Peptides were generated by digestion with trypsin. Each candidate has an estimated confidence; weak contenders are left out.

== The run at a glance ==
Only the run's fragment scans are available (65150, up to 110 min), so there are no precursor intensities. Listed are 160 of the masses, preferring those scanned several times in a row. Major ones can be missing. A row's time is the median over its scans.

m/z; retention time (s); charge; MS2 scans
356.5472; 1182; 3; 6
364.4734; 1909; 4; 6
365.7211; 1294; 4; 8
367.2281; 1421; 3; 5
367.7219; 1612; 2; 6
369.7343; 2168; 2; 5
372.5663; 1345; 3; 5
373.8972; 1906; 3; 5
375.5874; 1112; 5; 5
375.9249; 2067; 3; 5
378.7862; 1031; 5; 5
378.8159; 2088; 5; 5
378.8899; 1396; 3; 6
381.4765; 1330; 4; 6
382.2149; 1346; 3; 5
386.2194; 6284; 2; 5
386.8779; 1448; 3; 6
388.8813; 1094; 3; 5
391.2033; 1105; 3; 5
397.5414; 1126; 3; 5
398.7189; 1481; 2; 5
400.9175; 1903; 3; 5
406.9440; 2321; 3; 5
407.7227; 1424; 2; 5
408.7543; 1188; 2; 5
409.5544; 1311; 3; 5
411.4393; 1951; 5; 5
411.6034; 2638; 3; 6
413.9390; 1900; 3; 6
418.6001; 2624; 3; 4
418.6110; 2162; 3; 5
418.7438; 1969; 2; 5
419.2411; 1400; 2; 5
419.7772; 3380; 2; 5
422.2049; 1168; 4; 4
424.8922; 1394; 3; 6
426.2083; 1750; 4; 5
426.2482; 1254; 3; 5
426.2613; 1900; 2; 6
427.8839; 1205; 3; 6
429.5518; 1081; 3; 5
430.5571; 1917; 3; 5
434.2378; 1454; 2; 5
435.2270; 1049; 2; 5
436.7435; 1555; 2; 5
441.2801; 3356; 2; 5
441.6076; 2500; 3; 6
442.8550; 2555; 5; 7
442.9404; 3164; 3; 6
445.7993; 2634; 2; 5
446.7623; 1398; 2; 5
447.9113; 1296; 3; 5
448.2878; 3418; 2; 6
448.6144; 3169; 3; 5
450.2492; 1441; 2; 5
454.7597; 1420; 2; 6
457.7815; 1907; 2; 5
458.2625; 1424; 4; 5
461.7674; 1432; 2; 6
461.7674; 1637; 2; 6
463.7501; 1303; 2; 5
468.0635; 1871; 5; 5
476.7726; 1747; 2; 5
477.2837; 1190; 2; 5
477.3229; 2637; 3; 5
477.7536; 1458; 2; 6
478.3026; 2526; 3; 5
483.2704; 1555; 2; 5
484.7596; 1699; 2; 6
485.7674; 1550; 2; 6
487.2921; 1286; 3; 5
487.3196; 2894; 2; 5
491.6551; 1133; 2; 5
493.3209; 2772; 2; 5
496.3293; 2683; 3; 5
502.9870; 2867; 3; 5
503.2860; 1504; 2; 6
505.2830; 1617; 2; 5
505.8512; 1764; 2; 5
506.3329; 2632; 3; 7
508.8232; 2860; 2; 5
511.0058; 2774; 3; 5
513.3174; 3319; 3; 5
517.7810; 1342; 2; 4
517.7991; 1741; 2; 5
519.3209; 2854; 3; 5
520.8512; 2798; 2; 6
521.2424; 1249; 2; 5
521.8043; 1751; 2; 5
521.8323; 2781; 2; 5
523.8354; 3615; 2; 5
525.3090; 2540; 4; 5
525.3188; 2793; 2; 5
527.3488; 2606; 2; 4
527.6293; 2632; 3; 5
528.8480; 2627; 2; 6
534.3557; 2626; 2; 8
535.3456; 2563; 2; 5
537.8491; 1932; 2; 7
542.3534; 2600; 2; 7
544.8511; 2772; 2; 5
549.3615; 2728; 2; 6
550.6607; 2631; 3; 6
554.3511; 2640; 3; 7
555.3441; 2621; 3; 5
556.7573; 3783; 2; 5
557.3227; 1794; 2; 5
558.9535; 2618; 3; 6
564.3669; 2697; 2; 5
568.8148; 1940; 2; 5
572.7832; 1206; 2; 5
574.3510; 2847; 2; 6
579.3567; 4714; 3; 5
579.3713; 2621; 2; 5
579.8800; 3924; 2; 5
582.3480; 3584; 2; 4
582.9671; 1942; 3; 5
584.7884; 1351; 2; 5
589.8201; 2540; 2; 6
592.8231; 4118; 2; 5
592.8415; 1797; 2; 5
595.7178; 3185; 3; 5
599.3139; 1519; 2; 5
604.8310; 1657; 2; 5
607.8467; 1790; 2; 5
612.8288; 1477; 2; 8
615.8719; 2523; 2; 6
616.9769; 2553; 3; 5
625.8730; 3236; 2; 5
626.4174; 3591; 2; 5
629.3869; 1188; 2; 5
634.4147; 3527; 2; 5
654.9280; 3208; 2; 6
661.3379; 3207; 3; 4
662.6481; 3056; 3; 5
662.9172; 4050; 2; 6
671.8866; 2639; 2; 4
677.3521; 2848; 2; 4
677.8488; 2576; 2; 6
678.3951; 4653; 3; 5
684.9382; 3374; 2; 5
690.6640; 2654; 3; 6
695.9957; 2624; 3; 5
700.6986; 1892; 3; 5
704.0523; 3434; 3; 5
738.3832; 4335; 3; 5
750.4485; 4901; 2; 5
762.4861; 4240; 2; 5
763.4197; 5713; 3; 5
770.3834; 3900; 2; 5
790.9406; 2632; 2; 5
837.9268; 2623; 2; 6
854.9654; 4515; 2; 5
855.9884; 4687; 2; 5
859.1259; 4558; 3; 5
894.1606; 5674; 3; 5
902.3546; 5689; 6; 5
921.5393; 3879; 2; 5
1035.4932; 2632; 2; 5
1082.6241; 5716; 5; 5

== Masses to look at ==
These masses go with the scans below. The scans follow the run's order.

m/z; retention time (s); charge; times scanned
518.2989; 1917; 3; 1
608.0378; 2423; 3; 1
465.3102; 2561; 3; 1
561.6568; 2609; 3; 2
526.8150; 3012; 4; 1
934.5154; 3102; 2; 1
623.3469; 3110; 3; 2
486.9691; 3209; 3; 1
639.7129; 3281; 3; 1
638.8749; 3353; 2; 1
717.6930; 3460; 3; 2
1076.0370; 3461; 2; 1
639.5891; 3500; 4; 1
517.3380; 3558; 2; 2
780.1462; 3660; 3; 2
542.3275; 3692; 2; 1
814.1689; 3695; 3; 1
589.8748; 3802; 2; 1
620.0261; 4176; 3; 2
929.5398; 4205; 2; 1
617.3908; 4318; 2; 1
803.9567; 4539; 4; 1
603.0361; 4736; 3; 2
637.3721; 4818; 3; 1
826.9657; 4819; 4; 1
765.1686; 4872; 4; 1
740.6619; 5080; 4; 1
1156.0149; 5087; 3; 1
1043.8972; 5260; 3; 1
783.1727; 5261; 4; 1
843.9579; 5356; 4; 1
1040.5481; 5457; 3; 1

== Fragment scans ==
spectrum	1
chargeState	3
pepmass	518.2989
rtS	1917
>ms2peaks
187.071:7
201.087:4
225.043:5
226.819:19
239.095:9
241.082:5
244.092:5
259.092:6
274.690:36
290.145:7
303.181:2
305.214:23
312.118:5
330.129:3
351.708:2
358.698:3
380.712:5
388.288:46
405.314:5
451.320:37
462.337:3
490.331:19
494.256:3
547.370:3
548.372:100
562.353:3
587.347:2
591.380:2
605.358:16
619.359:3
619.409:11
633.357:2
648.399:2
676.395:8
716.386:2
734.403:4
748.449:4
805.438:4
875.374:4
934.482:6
Putative IDs:
1. ADGK(tmtpro)EEAPK(tmtpro) (99%)
Explained peaks: 187.071 b_2+, 201.087 int(EA), 241.082 int(EE-H2O), 244.092 b_3+, 259.092 int(EE), 274.690 y_2++, 305.214 intact tag, 312.118 int(EEA-H2O), 330.129 int(EEA), 451.320 y_1+, 462.337 int(GK(tmtpro)-CO), 490.331 int(GK(tmtpro)), 494.256 b_7-H2O++, 548.372 y_2+, 562.353 int(K(tmtpro)E), 605.358 int(DGK(tmtpro)), 619.409 y_3+, 648.399 a_4+, 676.395 b_4+, 734.403 int(DGK(tmtpro)E), 748.449 y_4+, 805.438 b_5+, 934.482 b_6+

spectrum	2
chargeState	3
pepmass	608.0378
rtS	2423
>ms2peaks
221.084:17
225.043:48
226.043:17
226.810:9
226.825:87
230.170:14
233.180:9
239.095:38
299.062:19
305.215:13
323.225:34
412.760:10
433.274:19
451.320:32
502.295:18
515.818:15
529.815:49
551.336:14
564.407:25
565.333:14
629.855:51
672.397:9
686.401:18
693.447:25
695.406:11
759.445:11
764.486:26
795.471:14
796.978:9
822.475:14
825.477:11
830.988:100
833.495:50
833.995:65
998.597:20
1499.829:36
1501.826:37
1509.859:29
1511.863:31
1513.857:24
Putative IDs: unknown

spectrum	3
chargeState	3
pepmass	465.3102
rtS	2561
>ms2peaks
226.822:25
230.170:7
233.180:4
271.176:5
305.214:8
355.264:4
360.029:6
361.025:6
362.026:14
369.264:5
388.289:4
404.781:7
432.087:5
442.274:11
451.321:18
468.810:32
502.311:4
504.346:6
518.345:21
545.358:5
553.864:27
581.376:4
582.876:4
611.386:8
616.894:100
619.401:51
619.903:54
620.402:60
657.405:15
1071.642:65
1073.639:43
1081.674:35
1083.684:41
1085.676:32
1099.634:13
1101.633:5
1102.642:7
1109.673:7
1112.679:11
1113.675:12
Putative IDs:
1. (tmtpro)-K(tmtpro)AQVALR (90%)
Explained peaks: 271.176 y_2-NH3+, 305.214 intact tag, 369.264 b_1++, 404.781 b_2++, 468.810 b_3++, 518.345 b_4++, 553.864 b_5++, 657.405 y_6+

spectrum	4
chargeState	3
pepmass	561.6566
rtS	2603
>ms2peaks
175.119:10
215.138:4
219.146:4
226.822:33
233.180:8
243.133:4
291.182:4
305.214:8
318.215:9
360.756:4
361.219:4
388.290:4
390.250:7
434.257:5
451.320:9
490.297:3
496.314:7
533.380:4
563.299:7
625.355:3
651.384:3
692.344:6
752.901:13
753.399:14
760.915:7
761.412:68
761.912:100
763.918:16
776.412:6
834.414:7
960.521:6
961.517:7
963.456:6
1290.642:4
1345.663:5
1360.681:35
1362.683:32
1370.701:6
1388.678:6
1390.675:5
Putative IDs:
1. (tmtpro)-EQ(deam)EAAELK(tmtpro)R (80%)
Explained peaks: 175.119 y_1+, 305.214 intact tag, 360.756 y_3++, 434.257 b_1+, 496.314 y_6++, 563.299 b_2+, 625.355 y_8++, 692.344 b_3+, 834.414 b_5+, 963.456 b_6+

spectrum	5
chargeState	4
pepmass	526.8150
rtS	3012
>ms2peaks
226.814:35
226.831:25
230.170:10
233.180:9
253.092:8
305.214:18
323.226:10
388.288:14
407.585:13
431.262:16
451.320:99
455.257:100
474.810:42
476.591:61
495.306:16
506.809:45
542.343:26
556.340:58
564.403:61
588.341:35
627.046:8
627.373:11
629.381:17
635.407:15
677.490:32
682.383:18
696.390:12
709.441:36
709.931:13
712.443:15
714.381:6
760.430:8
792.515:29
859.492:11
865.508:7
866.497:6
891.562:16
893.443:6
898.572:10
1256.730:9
Putative IDs:
1. (tmtpro)-M(ox)K(tmtpro)QYHDLIK(tmtpro) (99%)
Explained peaks: 305.214 intact tag, 451.320 y_1+, 476.591 b_6+++, 506.809 b_3++, 564.403 y_2+, 588.341 b_4++, 677.490 y_3+, 714.381 b_6++, 792.515 y_4+

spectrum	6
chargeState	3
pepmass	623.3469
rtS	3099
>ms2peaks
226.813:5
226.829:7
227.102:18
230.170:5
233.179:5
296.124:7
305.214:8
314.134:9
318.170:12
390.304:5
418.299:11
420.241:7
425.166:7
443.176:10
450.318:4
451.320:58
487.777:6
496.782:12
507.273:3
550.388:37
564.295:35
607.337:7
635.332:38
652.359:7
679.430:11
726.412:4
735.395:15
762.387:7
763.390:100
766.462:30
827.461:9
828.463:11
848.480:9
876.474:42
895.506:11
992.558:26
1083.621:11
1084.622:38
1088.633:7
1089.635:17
Putative IDs:
1. (tmtpro)-DSGAQLPESEVK(tmtpro) (99%)
Explained peaks: 227.102 int(PE), 296.124 int(PES-H2O), 305.214 intact tag, 314.134 int(PES), 420.241 b_1+, 443.176 int(PESE), 451.320 y_1+, 487.777 y_6-H2O++, 496.782 y_6++, 507.273 b_2+, 550.388 y_2+, 564.295 b_3+, 607.337 a_4+, 635.332 b_4+, 679.430 y_3+, 735.395 a_5+, 763.390 b_5+, 766.462 y_4+, 848.480 a_6+, 876.474 b_6+, 895.506 y_5+, 992.558 y_6+

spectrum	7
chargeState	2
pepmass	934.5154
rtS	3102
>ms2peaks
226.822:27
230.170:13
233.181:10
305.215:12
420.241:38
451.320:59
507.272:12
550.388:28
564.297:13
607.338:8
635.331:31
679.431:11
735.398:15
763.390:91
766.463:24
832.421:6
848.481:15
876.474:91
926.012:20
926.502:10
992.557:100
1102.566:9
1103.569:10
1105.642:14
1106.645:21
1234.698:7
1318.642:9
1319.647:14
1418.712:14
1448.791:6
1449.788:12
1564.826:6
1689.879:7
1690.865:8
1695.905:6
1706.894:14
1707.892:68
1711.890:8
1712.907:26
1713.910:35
The same neutral mass as scan 6, in a different charge state and at about the same time. Shared peaks include that scan's b_4+, b_5+, b_6+, y_1+, y_2+, y_3+, y_4+ and y_6+.
Putative IDs:
1. (tmtpro)-DSGAQLPESEVK(tmtpro) (99%)
Explained peaks: 305.215 intact tag, 420.241 b_1+, 451.320 y_1+, 507.272 b_2+, 550.388 y_2+, 564.297 b_3+, 607.338 a_4+, 635.331 b_4+, 679.431 y_3+, 735.398 a_5+, 763.390 b_5+, 766.463 y_4+, 848.481 a_6+, 876.474 b_6+, 992.557 y_6+, 1102.566 b_8+, 1103.569 b_8+ isotope, 1105.642 y_7+, 1318.642 b_10+, 1319.647 b_10+ isotope, 1448.791 y_11+

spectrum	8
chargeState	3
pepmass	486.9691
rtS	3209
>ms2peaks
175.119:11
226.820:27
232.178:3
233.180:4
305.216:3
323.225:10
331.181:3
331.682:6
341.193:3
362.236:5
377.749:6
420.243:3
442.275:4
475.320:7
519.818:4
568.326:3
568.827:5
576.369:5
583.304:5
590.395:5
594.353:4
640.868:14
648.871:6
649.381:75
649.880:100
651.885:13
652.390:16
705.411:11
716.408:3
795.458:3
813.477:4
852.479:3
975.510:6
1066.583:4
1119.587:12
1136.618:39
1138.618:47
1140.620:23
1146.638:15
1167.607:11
Putative IDs:
1. (tmtpro)-GLTEFK(tmtpro)R (90%)
Explained peaks: 175.119 y_1+, 305.216 intact tag, 362.236 b_1+, 377.749 y_3++, 475.320 b_2+, 576.369 b_3+, 590.395 y_2-NH3+, 705.411 b_4+, 852.479 b_5+

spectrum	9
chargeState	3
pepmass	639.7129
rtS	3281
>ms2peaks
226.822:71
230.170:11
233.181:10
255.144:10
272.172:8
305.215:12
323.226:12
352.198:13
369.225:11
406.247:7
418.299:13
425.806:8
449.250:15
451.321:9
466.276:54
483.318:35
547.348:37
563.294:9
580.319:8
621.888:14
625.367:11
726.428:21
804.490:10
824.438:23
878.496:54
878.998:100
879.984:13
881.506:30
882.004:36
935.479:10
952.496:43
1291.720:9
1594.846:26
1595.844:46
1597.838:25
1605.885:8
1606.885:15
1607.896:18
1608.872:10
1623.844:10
Putative IDs:
1. (tmtpro)-LK(tmtpro)DQPFNPPPR (99%)
Explained peaks: 255.144 y_2-NH3+, 272.172 y_2+, 305.215 intact tag, 352.198 y_3-NH3+, 369.225 y_3+, 418.299 b_1+, 425.806 b_2++, 449.250 y_4-NH3+, 466.276 y_4+, 483.318 b_3++, 547.348 b_4++, 563.294 y_5-NH3+, 580.319 y_5+, 726.428 b_7++, 824.438 y_7+, 935.479 y_8-NH3+, 952.496 y_8+

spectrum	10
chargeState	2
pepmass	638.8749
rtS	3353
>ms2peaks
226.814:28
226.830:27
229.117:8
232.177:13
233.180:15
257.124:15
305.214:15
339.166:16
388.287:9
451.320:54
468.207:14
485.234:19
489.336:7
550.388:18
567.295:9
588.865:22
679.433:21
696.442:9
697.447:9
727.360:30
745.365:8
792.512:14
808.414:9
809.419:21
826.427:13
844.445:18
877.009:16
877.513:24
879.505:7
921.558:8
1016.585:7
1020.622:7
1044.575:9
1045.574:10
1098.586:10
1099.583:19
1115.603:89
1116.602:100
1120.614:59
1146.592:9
Putative IDs:
1. (ac)-AIGSNLEVK(tmtpro) (99%)
Explained peaks: 305.214 intact tag, 451.320 y_1+, 468.207 b_5-NH3+, 485.234 b_5+, 550.388 y_2+, 679.433 y_3+, 727.360 b_7+, 792.512 y_4+, 808.414 b_8-H2O+, 826.427 b_8+

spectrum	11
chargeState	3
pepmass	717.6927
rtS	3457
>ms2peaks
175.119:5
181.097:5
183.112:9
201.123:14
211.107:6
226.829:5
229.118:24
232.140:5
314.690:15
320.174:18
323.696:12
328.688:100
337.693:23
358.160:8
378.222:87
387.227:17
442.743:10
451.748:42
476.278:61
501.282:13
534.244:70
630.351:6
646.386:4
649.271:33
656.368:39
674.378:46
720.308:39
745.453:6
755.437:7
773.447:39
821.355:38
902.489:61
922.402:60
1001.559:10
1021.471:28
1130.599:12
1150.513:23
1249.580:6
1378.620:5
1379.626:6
Putative IDs:
1. (tmtpro)-GNPTVEVEVTTADGNMGR (99%)
Explained peaks: 175.119 y_1+, 183.112 int(TV-H2O), 201.123 int(TV), 211.107 int(VE-H2O), 229.118 int(VE), 232.140 y_2+, 358.160 int(EVE), 476.278 b_2+, 534.244 y_5+, 646.386 a_4+, 649.271 y_6+, 656.368 b_4-H2O+, 674.378 b_4+, 720.308 y_7+, 745.453 a_5+, 755.437 b_5-H2O+, 773.447 b_5+, 821.355 y_8+, 902.489 b_6+, 922.402 y_9+, 1001.559 b_7+, 1021.471 y_10+, 1130.599 b_8+, 1150.513 y_11+, 1249.580 y_12+, 1378.620 y_13+, 1379.626 y_13+ isotope

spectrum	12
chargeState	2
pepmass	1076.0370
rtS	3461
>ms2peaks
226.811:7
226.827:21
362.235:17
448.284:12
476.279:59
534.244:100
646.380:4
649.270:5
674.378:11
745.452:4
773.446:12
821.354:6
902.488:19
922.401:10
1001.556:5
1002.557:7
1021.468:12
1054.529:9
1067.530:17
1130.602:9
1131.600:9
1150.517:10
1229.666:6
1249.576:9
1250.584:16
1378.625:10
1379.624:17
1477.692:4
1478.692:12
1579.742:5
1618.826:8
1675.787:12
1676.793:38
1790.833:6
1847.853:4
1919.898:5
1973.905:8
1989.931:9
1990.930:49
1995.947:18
Same neutral mass as scan 11, in a different charge state and at about the same time. Recurring here: scan 11's y_5+, y_6+, y_8+, y_9+, y_10+, y_11+, y_12+ and y_13+.
Putative IDs:
1. (tmtpro)-GNPTVEVEVTTADGNMGR (99%)
Explained peaks: 362.235 b_1+, 448.284 a_2+, 476.279 b_2+, 534.244 y_5+, 646.380 a_4+, 649.270 y_6+, 674.378 b_4+, 745.452 a_5+, 773.446 b_5+, 821.354 y_8+, 902.488 b_6+, 922.401 y_9+, 1001.556 b_7+, 1002.557 b_7+ isotope, 1021.468 y_10+, 1067.530 p-NH3++, 1130.602 b_8+, 1131.600 b_8+ isotope, 1150.517 y_11+, 1229.666 b_9+, 1249.576 y_12+, 1378.625 y_13+, 1477.692 y_14+, 1675.787 y_16+

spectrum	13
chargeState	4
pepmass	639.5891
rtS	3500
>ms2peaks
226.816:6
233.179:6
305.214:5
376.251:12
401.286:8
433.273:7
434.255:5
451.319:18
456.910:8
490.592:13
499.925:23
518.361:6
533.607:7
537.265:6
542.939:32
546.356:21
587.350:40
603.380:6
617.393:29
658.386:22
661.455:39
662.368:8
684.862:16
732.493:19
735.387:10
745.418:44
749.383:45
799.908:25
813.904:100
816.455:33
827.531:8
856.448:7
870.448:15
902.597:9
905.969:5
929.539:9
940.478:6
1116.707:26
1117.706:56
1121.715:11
Putative IDs:
1. (tmtpro)-EVEHLRGENEELASAGEIIR (99%)
Explained peaks: 305.214 intact tag, 401.286 y_3+, 434.255 b_1+, 456.910 b_9+++, 499.925 b_10+++, 542.939 b_11+++, 587.350 y_5+, 658.386 y_6+, 662.368 b_3+, 684.862 b_9++, 745.418 y_7+, 749.383 b_10++, 813.904 b_11++, 816.455 y_8+, 870.448 b_12++, 905.969 b_13++, 929.539 y_9+, 940.478 b_14-H2O++
Probably co-isolated: (tmtpro)-AGIAPIK(tmtpro)/2 at m/z 639.42, with 433.273 b_2+, 451.319 y_1+, 546.356 b_3+, 617.393 b_4+, 661.455 y_3+, 732.493 y_4+, 827.531 b_6+, 902.597 y_6+

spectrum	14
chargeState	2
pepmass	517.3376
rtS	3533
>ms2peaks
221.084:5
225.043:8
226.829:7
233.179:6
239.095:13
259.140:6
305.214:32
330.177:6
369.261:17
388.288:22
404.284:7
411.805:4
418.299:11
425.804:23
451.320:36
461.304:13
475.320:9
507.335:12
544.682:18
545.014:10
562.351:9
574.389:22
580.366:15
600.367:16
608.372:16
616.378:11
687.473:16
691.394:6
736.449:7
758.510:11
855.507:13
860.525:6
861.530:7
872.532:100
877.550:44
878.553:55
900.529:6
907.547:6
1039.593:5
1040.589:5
Putative IDs:
1. (tmtpro)-IGVLATR (90%)
Explained peaks: 259.140 y_2-NH3+, 305.214 intact tag, 330.177 y_3-NH3+, 418.299 b_1+, 475.320 b_2+, 574.389 b_3+, 616.378 y_6+, 687.473 b_4+, 758.510 b_5+

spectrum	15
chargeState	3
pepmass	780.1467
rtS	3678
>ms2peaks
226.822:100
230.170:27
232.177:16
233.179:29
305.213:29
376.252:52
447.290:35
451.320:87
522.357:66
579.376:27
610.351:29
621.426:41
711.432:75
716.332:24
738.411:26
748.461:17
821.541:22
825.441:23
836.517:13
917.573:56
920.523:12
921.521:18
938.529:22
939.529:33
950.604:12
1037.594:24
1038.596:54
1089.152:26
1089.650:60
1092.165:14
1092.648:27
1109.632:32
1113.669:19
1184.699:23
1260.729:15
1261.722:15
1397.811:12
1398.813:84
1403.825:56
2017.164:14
Putative IDs:
1. (tmtpro)-GAGSAILK(tmtpro)DPAAVQK(tmtpro) (60%)
Explained peaks: 305.213 intact tag, 451.320 y_1+, 579.376 y_2+, 711.432 b_9++, 917.573 y_6+, 1403.825 b_9-H2O+
Probably co-isolated: (tmtpro)-AAYQSLVAK(tmtpro)/2 at m/z 779.98, with 447.290 b_2+, 522.357 y_2+, 610.351 b_3+, 621.426 y_3+, 738.411 b_4+, 821.541 y_5+, 825.441 b_5+, 938.529 b_6+, 1037.594 b_7+

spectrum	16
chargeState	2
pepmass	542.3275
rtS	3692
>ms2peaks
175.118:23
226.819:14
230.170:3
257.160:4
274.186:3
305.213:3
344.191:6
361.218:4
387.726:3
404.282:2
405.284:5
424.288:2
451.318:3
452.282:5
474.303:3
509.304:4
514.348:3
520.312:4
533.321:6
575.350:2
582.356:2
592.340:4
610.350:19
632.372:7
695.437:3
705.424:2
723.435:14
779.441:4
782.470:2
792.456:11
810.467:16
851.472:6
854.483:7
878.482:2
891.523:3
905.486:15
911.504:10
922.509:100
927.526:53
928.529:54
Putative IDs:
1. (tmtpro)-FGTLSVR (99%)
Explained peaks: 175.118 y_1+, 257.160 y_2-NH3+, 274.186 y_2+, 305.213 intact tag, 344.191 y_3-NH3+, 361.218 y_3+, 424.288 a_1+, 452.282 b_1+, 474.303 y_4+, 509.304 b_2+, 533.321 p-H2O++, 575.350 y_5+, 582.356 a_3+, 592.340 b_3-H2O+, 610.350 b_3+, 632.372 y_6+, 695.437 a_4+, 705.424 b_4-H2O+, 723.435 b_4+, 782.470 a_5+, 792.456 b_5-H2O+, 810.467 b_5+, 891.523 b_6-H2O+

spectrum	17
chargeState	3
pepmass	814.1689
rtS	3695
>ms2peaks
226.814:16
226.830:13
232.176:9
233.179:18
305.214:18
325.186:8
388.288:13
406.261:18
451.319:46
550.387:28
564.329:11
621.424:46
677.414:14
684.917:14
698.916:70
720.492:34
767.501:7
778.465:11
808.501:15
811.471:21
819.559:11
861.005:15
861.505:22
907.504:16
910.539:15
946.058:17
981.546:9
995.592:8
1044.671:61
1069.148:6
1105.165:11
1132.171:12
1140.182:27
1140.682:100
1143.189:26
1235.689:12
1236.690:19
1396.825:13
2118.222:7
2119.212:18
Putative IDs:
1. (tmtpro)-TGTLTEGK(tmtpro)PQVVAVK(tmtpro) (99%)
Explained peaks: 305.214 intact tag, 325.186 int(PQV), 406.261 b_1+, 451.319 y_1+, 550.387 y_2+, 564.329 b_3+, 621.424 y_3+, 677.414 b_4+, 698.916 b_8++, 720.492 y_4+, 767.501 y_9++, 778.465 b_5+, 811.471 b_10++, 819.559 y_5+, 861.005 b_11++, 861.505 b_11++ isotope, 907.504 b_6+, 910.539 b_12++, 946.058 b_13++, 995.592 b_14++, 1044.671 y_7+, 1396.825 b_8+

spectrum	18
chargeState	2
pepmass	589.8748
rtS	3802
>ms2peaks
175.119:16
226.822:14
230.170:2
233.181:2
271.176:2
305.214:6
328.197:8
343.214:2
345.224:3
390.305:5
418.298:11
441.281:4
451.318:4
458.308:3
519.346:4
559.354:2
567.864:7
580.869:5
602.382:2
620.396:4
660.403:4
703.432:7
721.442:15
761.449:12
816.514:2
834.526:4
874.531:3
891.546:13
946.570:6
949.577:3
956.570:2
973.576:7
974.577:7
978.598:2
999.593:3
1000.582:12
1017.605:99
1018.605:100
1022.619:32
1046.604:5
Putative IDs:
1. (tmtpro)-ITTTIGLR (99%)
Explained peaks: 175.119 y_1+, 271.176 y_2-NH3+, 305.214 intact tag, 328.197 y_3-NH3+, 345.224 y_3+, 390.305 a_1+, 418.298 b_1+, 441.281 y_4-NH3+, 458.308 y_4+, 519.346 b_2+, 559.354 y_5+, 580.869 p-H2O++, 602.382 b_3-H2O+, 620.396 b_3+, 660.403 y_6+, 703.432 b_4-H2O+, 721.442 b_4+, 761.449 y_7+, 816.514 b_5-H2O+, 834.526 b_5+, 891.546 b_6+

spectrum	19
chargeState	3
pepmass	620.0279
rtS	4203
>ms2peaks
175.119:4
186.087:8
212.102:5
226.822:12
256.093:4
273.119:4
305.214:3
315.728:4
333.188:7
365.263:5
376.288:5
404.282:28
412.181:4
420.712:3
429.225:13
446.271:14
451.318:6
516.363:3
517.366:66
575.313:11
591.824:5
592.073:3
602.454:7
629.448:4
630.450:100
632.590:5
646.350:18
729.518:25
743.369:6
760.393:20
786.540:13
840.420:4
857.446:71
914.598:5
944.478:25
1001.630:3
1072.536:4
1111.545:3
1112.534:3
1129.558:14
Putative IDs:
1. (tmtpro)-VLLVGQSPNAELSAR (99%)
Explained peaks: 175.119 y_1+, 186.087 int(GQ), 212.102 int(PN), 273.119 int(GQS), 305.214 intact tag, 333.188 y_3+, 376.288 a_1+, 404.282 b_1+, 412.181 int(PNAE), 420.712 y_8-NH3++, 429.225 y_8++, 446.271 y_4+, 517.366 b_2+, 575.313 y_5+, 602.454 a_3+, 630.450 b_3+, 646.350 y_6+, 729.518 b_4+, 743.369 y_7-NH3+, 760.393 y_7+, 786.540 b_5+, 840.420 y_8-NH3+, 857.446 y_8+, 914.598 b_6+, 944.478 y_9+, 1001.630 b_7+, 1072.536 y_10+, 1111.545 y_11-H2O+, 1112.534 y_11-NH3+, 1129.558 y_11+

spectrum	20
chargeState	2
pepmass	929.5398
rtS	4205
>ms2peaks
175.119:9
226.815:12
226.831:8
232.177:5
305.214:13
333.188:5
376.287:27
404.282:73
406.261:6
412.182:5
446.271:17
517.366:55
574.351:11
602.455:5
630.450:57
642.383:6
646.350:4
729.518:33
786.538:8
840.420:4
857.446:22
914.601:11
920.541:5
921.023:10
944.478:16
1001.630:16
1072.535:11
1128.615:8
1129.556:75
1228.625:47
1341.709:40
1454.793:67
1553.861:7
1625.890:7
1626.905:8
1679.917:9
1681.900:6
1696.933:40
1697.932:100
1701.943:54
The same neutral mass as scan 19, in a different charge state and at about the same time. Recurring here: scan 19's y_1+, y_3+, y_4+, y_6+, y_8+, y_9+, y_10+ and y_11+.
Putative IDs:
1. (tmtpro)-VLLVGQSPNAELSAR (99%)
Explained peaks: 175.119 y_1+, 305.214 intact tag, 333.188 y_3+, 376.287 a_1+, 404.282 b_1+, 412.182 int(PNAE), 446.271 y_4+, 517.366 b_2+, 602.455 a_3+, 630.450 b_3+, 646.350 y_6+, 729.518 b_4+, 786.538 b_5+, 840.420 y_8-NH3+, 857.446 y_8+, 914.601 b_6+, 920.541 p-H2O++, 921.023 p-NH3++, 944.478 y_9+, 1001.630 b_7+, 1072.535 y_10+, 1129.556 y_11+, 1228.625 y_12+, 1341.709 y_13+, 1454.793 y_14+

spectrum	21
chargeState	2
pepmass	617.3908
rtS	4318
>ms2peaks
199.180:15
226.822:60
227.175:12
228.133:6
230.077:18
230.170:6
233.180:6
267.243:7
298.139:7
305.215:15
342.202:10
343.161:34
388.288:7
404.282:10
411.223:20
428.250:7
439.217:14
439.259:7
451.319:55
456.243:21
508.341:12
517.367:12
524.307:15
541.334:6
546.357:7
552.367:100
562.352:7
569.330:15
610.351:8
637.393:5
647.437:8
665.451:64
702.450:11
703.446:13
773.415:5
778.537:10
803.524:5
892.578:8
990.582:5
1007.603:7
Putative IDs:
1. LLDNLLTK(tmtpro) (99%)
Explained peaks: 199.180 a_2+, 227.175 b_2+, 228.133 int(NL), 230.077 int(DN), 305.215 intact tag, 342.202 b_3+, 343.161 int(LDN), 428.250 a_4+, 439.217 b_4-NH3+, 451.319 y_1+, 456.243 b_4+, 541.334 a_5+, 552.367 y_2+, 569.330 b_5+, 647.437 y_3-H2O+, 665.451 y_3+, 778.537 y_4+, 892.578 y_5+, 990.582 y_6-NH3+, 1007.603 y_6+

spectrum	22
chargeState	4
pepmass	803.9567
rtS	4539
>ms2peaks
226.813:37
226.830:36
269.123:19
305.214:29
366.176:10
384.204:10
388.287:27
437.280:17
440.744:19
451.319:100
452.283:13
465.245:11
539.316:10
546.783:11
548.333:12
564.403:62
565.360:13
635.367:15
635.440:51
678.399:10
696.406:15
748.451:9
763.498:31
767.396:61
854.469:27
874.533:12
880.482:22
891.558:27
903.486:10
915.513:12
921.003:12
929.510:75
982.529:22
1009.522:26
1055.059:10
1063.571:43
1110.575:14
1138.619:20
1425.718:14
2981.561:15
Putative IDs:
1. (tmtpro)-FSGGNLETLSDK(tmtpro)PGNPVQQALK(tmtpro) (99%)
Explained peaks: 269.123 int(PGN), 305.214 intact tag, 366.176 int(PGNP), 451.319 y_1+, 452.283 b_1+, 465.245 int(PGNPV), 539.316 b_2+, 548.333 int(DK(tmtpro)), 564.403 y_2+, 635.367 int(SDK(tmtpro)), 635.440 y_3+, 678.399 y_10++, 748.451 int(LSDK(tmtpro)), 763.498 y_4+, 767.396 b_5+, 874.533 y_5-NH3+, 880.482 b_6+, 891.558 y_5+, 921.003 b_12-NH3++, 929.510 b_12++, 1009.522 b_7+, 1055.059 b_15-NH3++, 1063.571 b_15++, 1110.575 b_8+, 1425.718 b_11+

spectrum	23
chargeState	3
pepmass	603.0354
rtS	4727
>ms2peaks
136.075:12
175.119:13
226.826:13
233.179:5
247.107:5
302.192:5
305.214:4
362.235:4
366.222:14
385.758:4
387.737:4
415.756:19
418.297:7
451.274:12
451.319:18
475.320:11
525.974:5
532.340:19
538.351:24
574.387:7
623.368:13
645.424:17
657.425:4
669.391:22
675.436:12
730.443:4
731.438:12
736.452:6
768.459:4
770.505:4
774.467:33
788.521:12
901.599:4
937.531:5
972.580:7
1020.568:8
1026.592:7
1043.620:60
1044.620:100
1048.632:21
Putative IDs:
1. (tmtpro)-AVQQVAAVLGDK(tmtpro) (90%)
Explained peaks: 305.214 intact tag, 451.319 y_1+, 475.320 b_2+, 623.368 y_3+, 731.438 b_4+, 736.452 y_4+, 972.580 b_7+
Probably co-isolated: (tmtpro)-LNLEYTVMSK(tmtpro)/3 at m/z 602.68, with 532.340 b_2+, 538.351 y_2+, 645.424 b_3+, 669.391 y_3+, 768.459 y_4+, 774.467 b_4+, 937.531 b_5+

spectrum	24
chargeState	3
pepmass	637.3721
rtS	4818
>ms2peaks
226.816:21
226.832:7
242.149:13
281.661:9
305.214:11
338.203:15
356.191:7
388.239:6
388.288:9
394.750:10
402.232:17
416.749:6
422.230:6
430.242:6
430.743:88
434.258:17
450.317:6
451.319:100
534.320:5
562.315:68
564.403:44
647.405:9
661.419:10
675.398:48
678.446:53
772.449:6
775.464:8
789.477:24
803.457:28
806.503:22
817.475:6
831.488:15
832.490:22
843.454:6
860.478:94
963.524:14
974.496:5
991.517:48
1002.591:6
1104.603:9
Putative IDs:
1. (tmtpro)-EQLQGMLQNLK(tmtpro) (99%)
Explained peaks: 242.149 int(QL), 305.214 intact tag, 356.191 int(LQN), 434.258 b_1+, 451.319 y_1+, 534.320 a_2+, 562.315 b_2+, 564.403 y_2+, 647.405 a_3+, 661.419 y_3-NH3+, 675.398 b_3+, 678.446 y_3+, 775.464 a_4+, 789.477 y_4-NH3+, 803.457 b_4+, 806.503 y_4+, 843.454 b_5-NH3+, 860.478 b_5+, 963.524 a_6+, 974.496 b_6-NH3+, 991.517 b_6+, 1104.603 b_7+

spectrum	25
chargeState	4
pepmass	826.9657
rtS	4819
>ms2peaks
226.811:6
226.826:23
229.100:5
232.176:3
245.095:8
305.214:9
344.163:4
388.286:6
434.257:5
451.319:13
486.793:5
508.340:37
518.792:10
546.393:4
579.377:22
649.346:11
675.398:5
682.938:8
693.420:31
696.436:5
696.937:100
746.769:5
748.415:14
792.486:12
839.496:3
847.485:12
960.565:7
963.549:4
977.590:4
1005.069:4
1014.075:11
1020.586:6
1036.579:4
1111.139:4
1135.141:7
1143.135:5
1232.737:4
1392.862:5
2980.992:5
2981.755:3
Putative IDs:
1. (tmtpro)-ETNVVLK(tmtpro)PGMTFTIEPM(ox)VNAGK(tmtpro) (99%)
Explained peaks: 245.095 int(PM(ox)), 305.214 intact tag, 344.163 int(PM(ox)V), 434.257 b_1+, 451.319 y_1+, 486.793 y_7-CH4SO++, 508.340 y_2+, 518.792 y_7++, 546.393 int(LK(tmtpro)), 579.377 y_3+, 649.346 b_3+, 693.420 y_4+, 696.937 b_7++, 748.415 b_4+, 792.486 y_5+, 839.496 b_10++, 847.485 b_5+, 960.565 b_6+, 963.549 b_12++, 1005.069 b_13-H2O++, 1014.075 b_13++, 1036.579 y_7+, 1135.141 b_15++, 1392.862 b_7+

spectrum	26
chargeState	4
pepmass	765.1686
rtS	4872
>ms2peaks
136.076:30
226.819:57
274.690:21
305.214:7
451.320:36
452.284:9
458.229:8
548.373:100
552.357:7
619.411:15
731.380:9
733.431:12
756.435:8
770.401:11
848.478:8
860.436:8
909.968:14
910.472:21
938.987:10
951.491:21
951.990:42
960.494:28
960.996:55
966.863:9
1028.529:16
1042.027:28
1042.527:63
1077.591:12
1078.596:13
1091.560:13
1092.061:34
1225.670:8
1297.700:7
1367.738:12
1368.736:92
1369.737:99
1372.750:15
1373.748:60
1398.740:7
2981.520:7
Putative IDs:
1. (tmtpro)-NYTSYAELGRPYVTYVVSAAPK(tmtpro) (90%)
Explained peaks: 136.076 imm(Y), 274.690 y_2++, 305.214 intact tag, 451.320 y_1+, 548.373 y_2+, 619.411 y_3+, 770.401 b_4+, 860.436 b_12++, 909.968 b_13++, 910.472 b_13++ isotope, 951.491 b_14-H2O++, 951.990 b_14-NH3++, 960.494 b_14++, 960.996 b_14++ isotope, 1042.027 b_15++, 1042.527 b_15++ isotope, 1091.560 b_16++, 1092.061 b_16++ isotope

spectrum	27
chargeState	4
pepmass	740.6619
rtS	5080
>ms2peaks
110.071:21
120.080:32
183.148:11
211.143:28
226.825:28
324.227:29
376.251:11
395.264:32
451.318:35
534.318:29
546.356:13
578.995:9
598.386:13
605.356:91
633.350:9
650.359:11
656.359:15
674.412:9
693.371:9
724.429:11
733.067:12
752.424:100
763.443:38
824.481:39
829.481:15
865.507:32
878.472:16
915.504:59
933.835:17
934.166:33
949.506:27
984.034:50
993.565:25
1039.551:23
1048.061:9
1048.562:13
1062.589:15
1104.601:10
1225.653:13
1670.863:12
Putative IDs:
1. (tmtpro)-ASAAFIQHGDK(tmtpro)YLADIYQLAR (99%)
Explained peaks: 110.071 imm(H), 120.080 imm(F), 376.251 b_1+, 534.318 b_3+, 578.995 b_11+++, 605.356 b_4+, 633.350 b_12+++, 650.359 y_5+, 656.359 y_14+++, 724.429 a_5+, 733.067 b_15+++, 752.424 b_5+, 763.443 y_6+, 824.481 int(DK(tmtpro)YL), 829.481 y_11++, 865.507 b_6+, 878.472 y_7+, 915.504 y_13++, 949.506 y_8+, 984.034 y_14++, 993.565 b_7+, 1039.551 y_15-NH3++, 1048.061 y_15++, 1048.562 y_15++ isotope, 1062.589 y_9+, 1104.601 y_16++, 1225.653 y_10+

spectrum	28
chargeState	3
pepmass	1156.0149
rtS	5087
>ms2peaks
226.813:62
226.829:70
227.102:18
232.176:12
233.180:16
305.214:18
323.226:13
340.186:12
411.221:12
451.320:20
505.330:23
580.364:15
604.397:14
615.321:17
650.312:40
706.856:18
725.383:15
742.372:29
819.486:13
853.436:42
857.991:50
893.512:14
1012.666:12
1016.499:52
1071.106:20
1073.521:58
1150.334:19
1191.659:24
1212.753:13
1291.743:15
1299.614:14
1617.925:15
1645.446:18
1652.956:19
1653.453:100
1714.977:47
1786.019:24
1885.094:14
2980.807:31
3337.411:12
Putative IDs:
1. (tmtpro)-SLVNTYQEILK(tmtpro)NELAEK(tmtpro)EK(tmtpro) (90%)
Explained peaks: 305.214 intact tag, 451.320 y_1+, 505.330 b_2+, 580.364 y_2+, 604.397 b_3+, 819.486 b_5+, 1012.666 y_3+, 1071.106 b_13++, 1150.334 p-NH3+++, 1212.753 y_5+

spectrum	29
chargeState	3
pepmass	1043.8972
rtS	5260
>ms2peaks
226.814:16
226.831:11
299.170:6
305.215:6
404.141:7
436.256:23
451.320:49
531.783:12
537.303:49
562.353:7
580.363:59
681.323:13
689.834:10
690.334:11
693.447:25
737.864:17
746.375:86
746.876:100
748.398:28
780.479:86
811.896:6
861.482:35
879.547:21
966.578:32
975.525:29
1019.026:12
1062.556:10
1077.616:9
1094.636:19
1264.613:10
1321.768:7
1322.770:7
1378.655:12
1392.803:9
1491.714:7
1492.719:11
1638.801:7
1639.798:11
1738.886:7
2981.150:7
Putative IDs:
1. (tmtpro)-MTPNLNSSDNLFVANLQSVSLEK(tmtpro) (99%)
Explained peaks: 299.170 int(ANL), 305.215 intact tag, 404.141 int(NSSD), 436.256 b_1+, 451.320 y_1+, 537.303 b_2+, 562.353 y_2-H2O+, 580.363 y_2+, 693.447 y_3+, 748.398 b_4+, 780.479 y_4+, 861.482 b_5+, 879.547 y_5+, 966.578 y_6+, 975.525 b_6+, 1062.556 b_7+, 1077.616 y_7-NH3+, 1094.636 y_7+, 1264.613 b_9+, 1321.768 y_9+, 1322.770 y_9+ isotope, 1378.655 b_10+, 1392.803 y_10+, 1638.801 b_12+, 1639.798 b_12+ isotope

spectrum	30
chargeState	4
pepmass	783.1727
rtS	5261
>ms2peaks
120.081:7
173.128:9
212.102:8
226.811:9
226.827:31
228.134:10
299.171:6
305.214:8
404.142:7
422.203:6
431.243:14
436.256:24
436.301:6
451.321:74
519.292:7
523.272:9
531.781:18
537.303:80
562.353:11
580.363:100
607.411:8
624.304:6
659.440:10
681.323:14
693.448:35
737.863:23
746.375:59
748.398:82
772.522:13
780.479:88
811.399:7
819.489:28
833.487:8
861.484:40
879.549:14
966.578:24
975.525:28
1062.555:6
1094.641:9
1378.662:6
The same neutral mass as scan 29, at another charge and at about the same time. Shared peaks include that scan's b_10+, y_1+, y_2+, y_3+, y_4+, y_5+, y_6+ and y_7+.
Putative IDs:
1. (tmtpro)-MTPNLNSSDNLFVANLQSVSLEK(tmtpro) (99%)
Explained peaks: 120.081 imm(F), 212.102 int(PN), 228.134 int(NL), 299.171 int(ANL), 305.214 intact tag, 404.142 int(NSSD), 436.256 b_1+, 451.321 y_1+, 519.292 b_2-H2O+, 537.303 b_2+, 562.353 y_2-H2O+, 580.363 y_2+, 693.448 y_3+, 748.398 b_4+, 780.479 y_4+, 833.487 a_5+, 861.484 b_5+, 879.549 y_5+, 966.578 y_6+, 975.525 b_6+, 1062.555 b_7+, 1094.641 y_7+, 1378.662 b_10+
Probably co-isolated: (tmtpro)-GALLLVSDNPMIPDGVK(tmtpro)/3 at m/z 783.12, with 607.411 y_3+, 659.440 b_4+, 772.522 b_5+, 819.489 y_5+

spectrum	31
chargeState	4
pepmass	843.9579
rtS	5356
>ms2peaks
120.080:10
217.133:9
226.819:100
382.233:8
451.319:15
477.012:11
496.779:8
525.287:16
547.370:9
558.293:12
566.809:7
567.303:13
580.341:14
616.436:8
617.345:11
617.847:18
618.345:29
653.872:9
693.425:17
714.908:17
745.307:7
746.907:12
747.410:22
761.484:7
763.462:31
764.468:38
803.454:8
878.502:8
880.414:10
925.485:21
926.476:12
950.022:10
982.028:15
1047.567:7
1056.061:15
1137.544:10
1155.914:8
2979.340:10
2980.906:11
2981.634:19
Putative IDs:
1. (tmtpro)-FQLANNGTLFLDEIGELRPDM(ox)QVK(tmtpro) (90%)
Explained peaks: 120.080 imm(F), 451.319 y_1+, 580.341 b_2+, 653.872 y_8++, 693.425 b_3+, 714.908 y_10-CH4SO++, 746.907 y_10++, 747.410 y_10++ isotope, 761.484 y_4-CH4SO+, 764.468 b_4+, 803.454 y_11++, 878.502 b_5+, 925.485 y_13++, 982.028 y_14++

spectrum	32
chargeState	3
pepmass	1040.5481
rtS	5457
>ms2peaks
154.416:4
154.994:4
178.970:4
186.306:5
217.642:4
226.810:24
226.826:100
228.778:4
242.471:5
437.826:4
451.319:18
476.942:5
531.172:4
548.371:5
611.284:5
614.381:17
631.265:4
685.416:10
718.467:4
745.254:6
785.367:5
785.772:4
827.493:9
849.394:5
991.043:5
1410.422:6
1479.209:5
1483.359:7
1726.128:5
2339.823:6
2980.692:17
Putative IDs: unknown

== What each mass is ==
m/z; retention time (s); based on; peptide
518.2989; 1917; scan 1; ADGK(tmtpro)EEAPK(tmtpro)
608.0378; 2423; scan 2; no label
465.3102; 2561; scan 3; (tmtpro)-K(tmtpro)AQVALR
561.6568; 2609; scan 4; (tmtpro)-EQ(deam)EAAELK(tmtpro)R (uncertain)
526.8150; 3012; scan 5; (tmtpro)-M(ox)K(tmtpro)QYHDLIK(tmtpro)
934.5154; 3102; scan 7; (tmtpro)-DSGAQLPESEVK(tmtpro)
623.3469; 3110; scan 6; (tmtpro)-DSGAQLPESEVK(tmtpro)
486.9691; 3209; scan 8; (tmtpro)-GLTEFK(tmtpro)R
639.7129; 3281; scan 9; (tmtpro)-LK(tmtpro)DQPFNPPPR
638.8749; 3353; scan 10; (ac)-AIGSNLEVK(tmtpro)
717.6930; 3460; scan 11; (tmtpro)-GNPTVEVEVTTADGNMGR
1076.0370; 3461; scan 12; (tmtpro)-GNPTVEVEVTTADGNMGR
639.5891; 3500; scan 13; (tmtpro)-EVEHLRGENEELASAGEIIR
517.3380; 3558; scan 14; (tmtpro)-IGVLATR
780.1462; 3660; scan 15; (tmtpro)-GAGSAILK(tmtpro)DPAAVQK(tmtpro) (uncertain)
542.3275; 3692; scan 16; (tmtpro)-FGTLSVR
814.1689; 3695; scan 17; (tmtpro)-TGTLTEGK(tmtpro)PQVVAVK(tmtpro)
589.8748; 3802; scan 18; (tmtpro)-ITTTIGLR
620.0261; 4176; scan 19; (tmtpro)-VLLVGQSPNAELSAR
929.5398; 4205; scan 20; (tmtpro)-VLLVGQSPNAELSAR
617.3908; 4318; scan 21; LLDNLLTK(tmtpro)
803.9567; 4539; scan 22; (tmtpro)-FSGGNLETLSDK(tmtpro)PGNPVQQALK(tmtpro)
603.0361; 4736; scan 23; (tmtpro)-AVQQVAAVLGDK(tmtpro)
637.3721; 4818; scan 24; (tmtpro)-EQLQGMLQNLK(tmtpro)
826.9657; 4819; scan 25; (tmtpro)-ETNVVLK(tmtpro)PGMTFTIEPM(ox)VNAGK(tmtpro)
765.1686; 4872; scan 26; (tmtpro)-NYTSYAELGRPYVTYVVSAAPK(tmtpro)
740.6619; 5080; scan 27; (tmtpro)-ASAAFIQHGDK(tmtpro)YLADIYQLAR
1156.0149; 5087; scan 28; (tmtpro)-SLVNTYQEILK(tmtpro)NELAEK(tmtpro)EK(tmtpro)
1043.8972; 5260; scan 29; (tmtpro)-MTPNLNSSDNLFVANLQSVSLEK(tmtpro)
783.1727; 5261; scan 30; (tmtpro)-MTPNLNSSDNLFVANLQSVSLEK(tmtpro)
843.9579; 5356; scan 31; (tmtpro)-FQLANNGTLFLDEIGELRPDM(ox)QVK(tmtpro)
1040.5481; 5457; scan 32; no label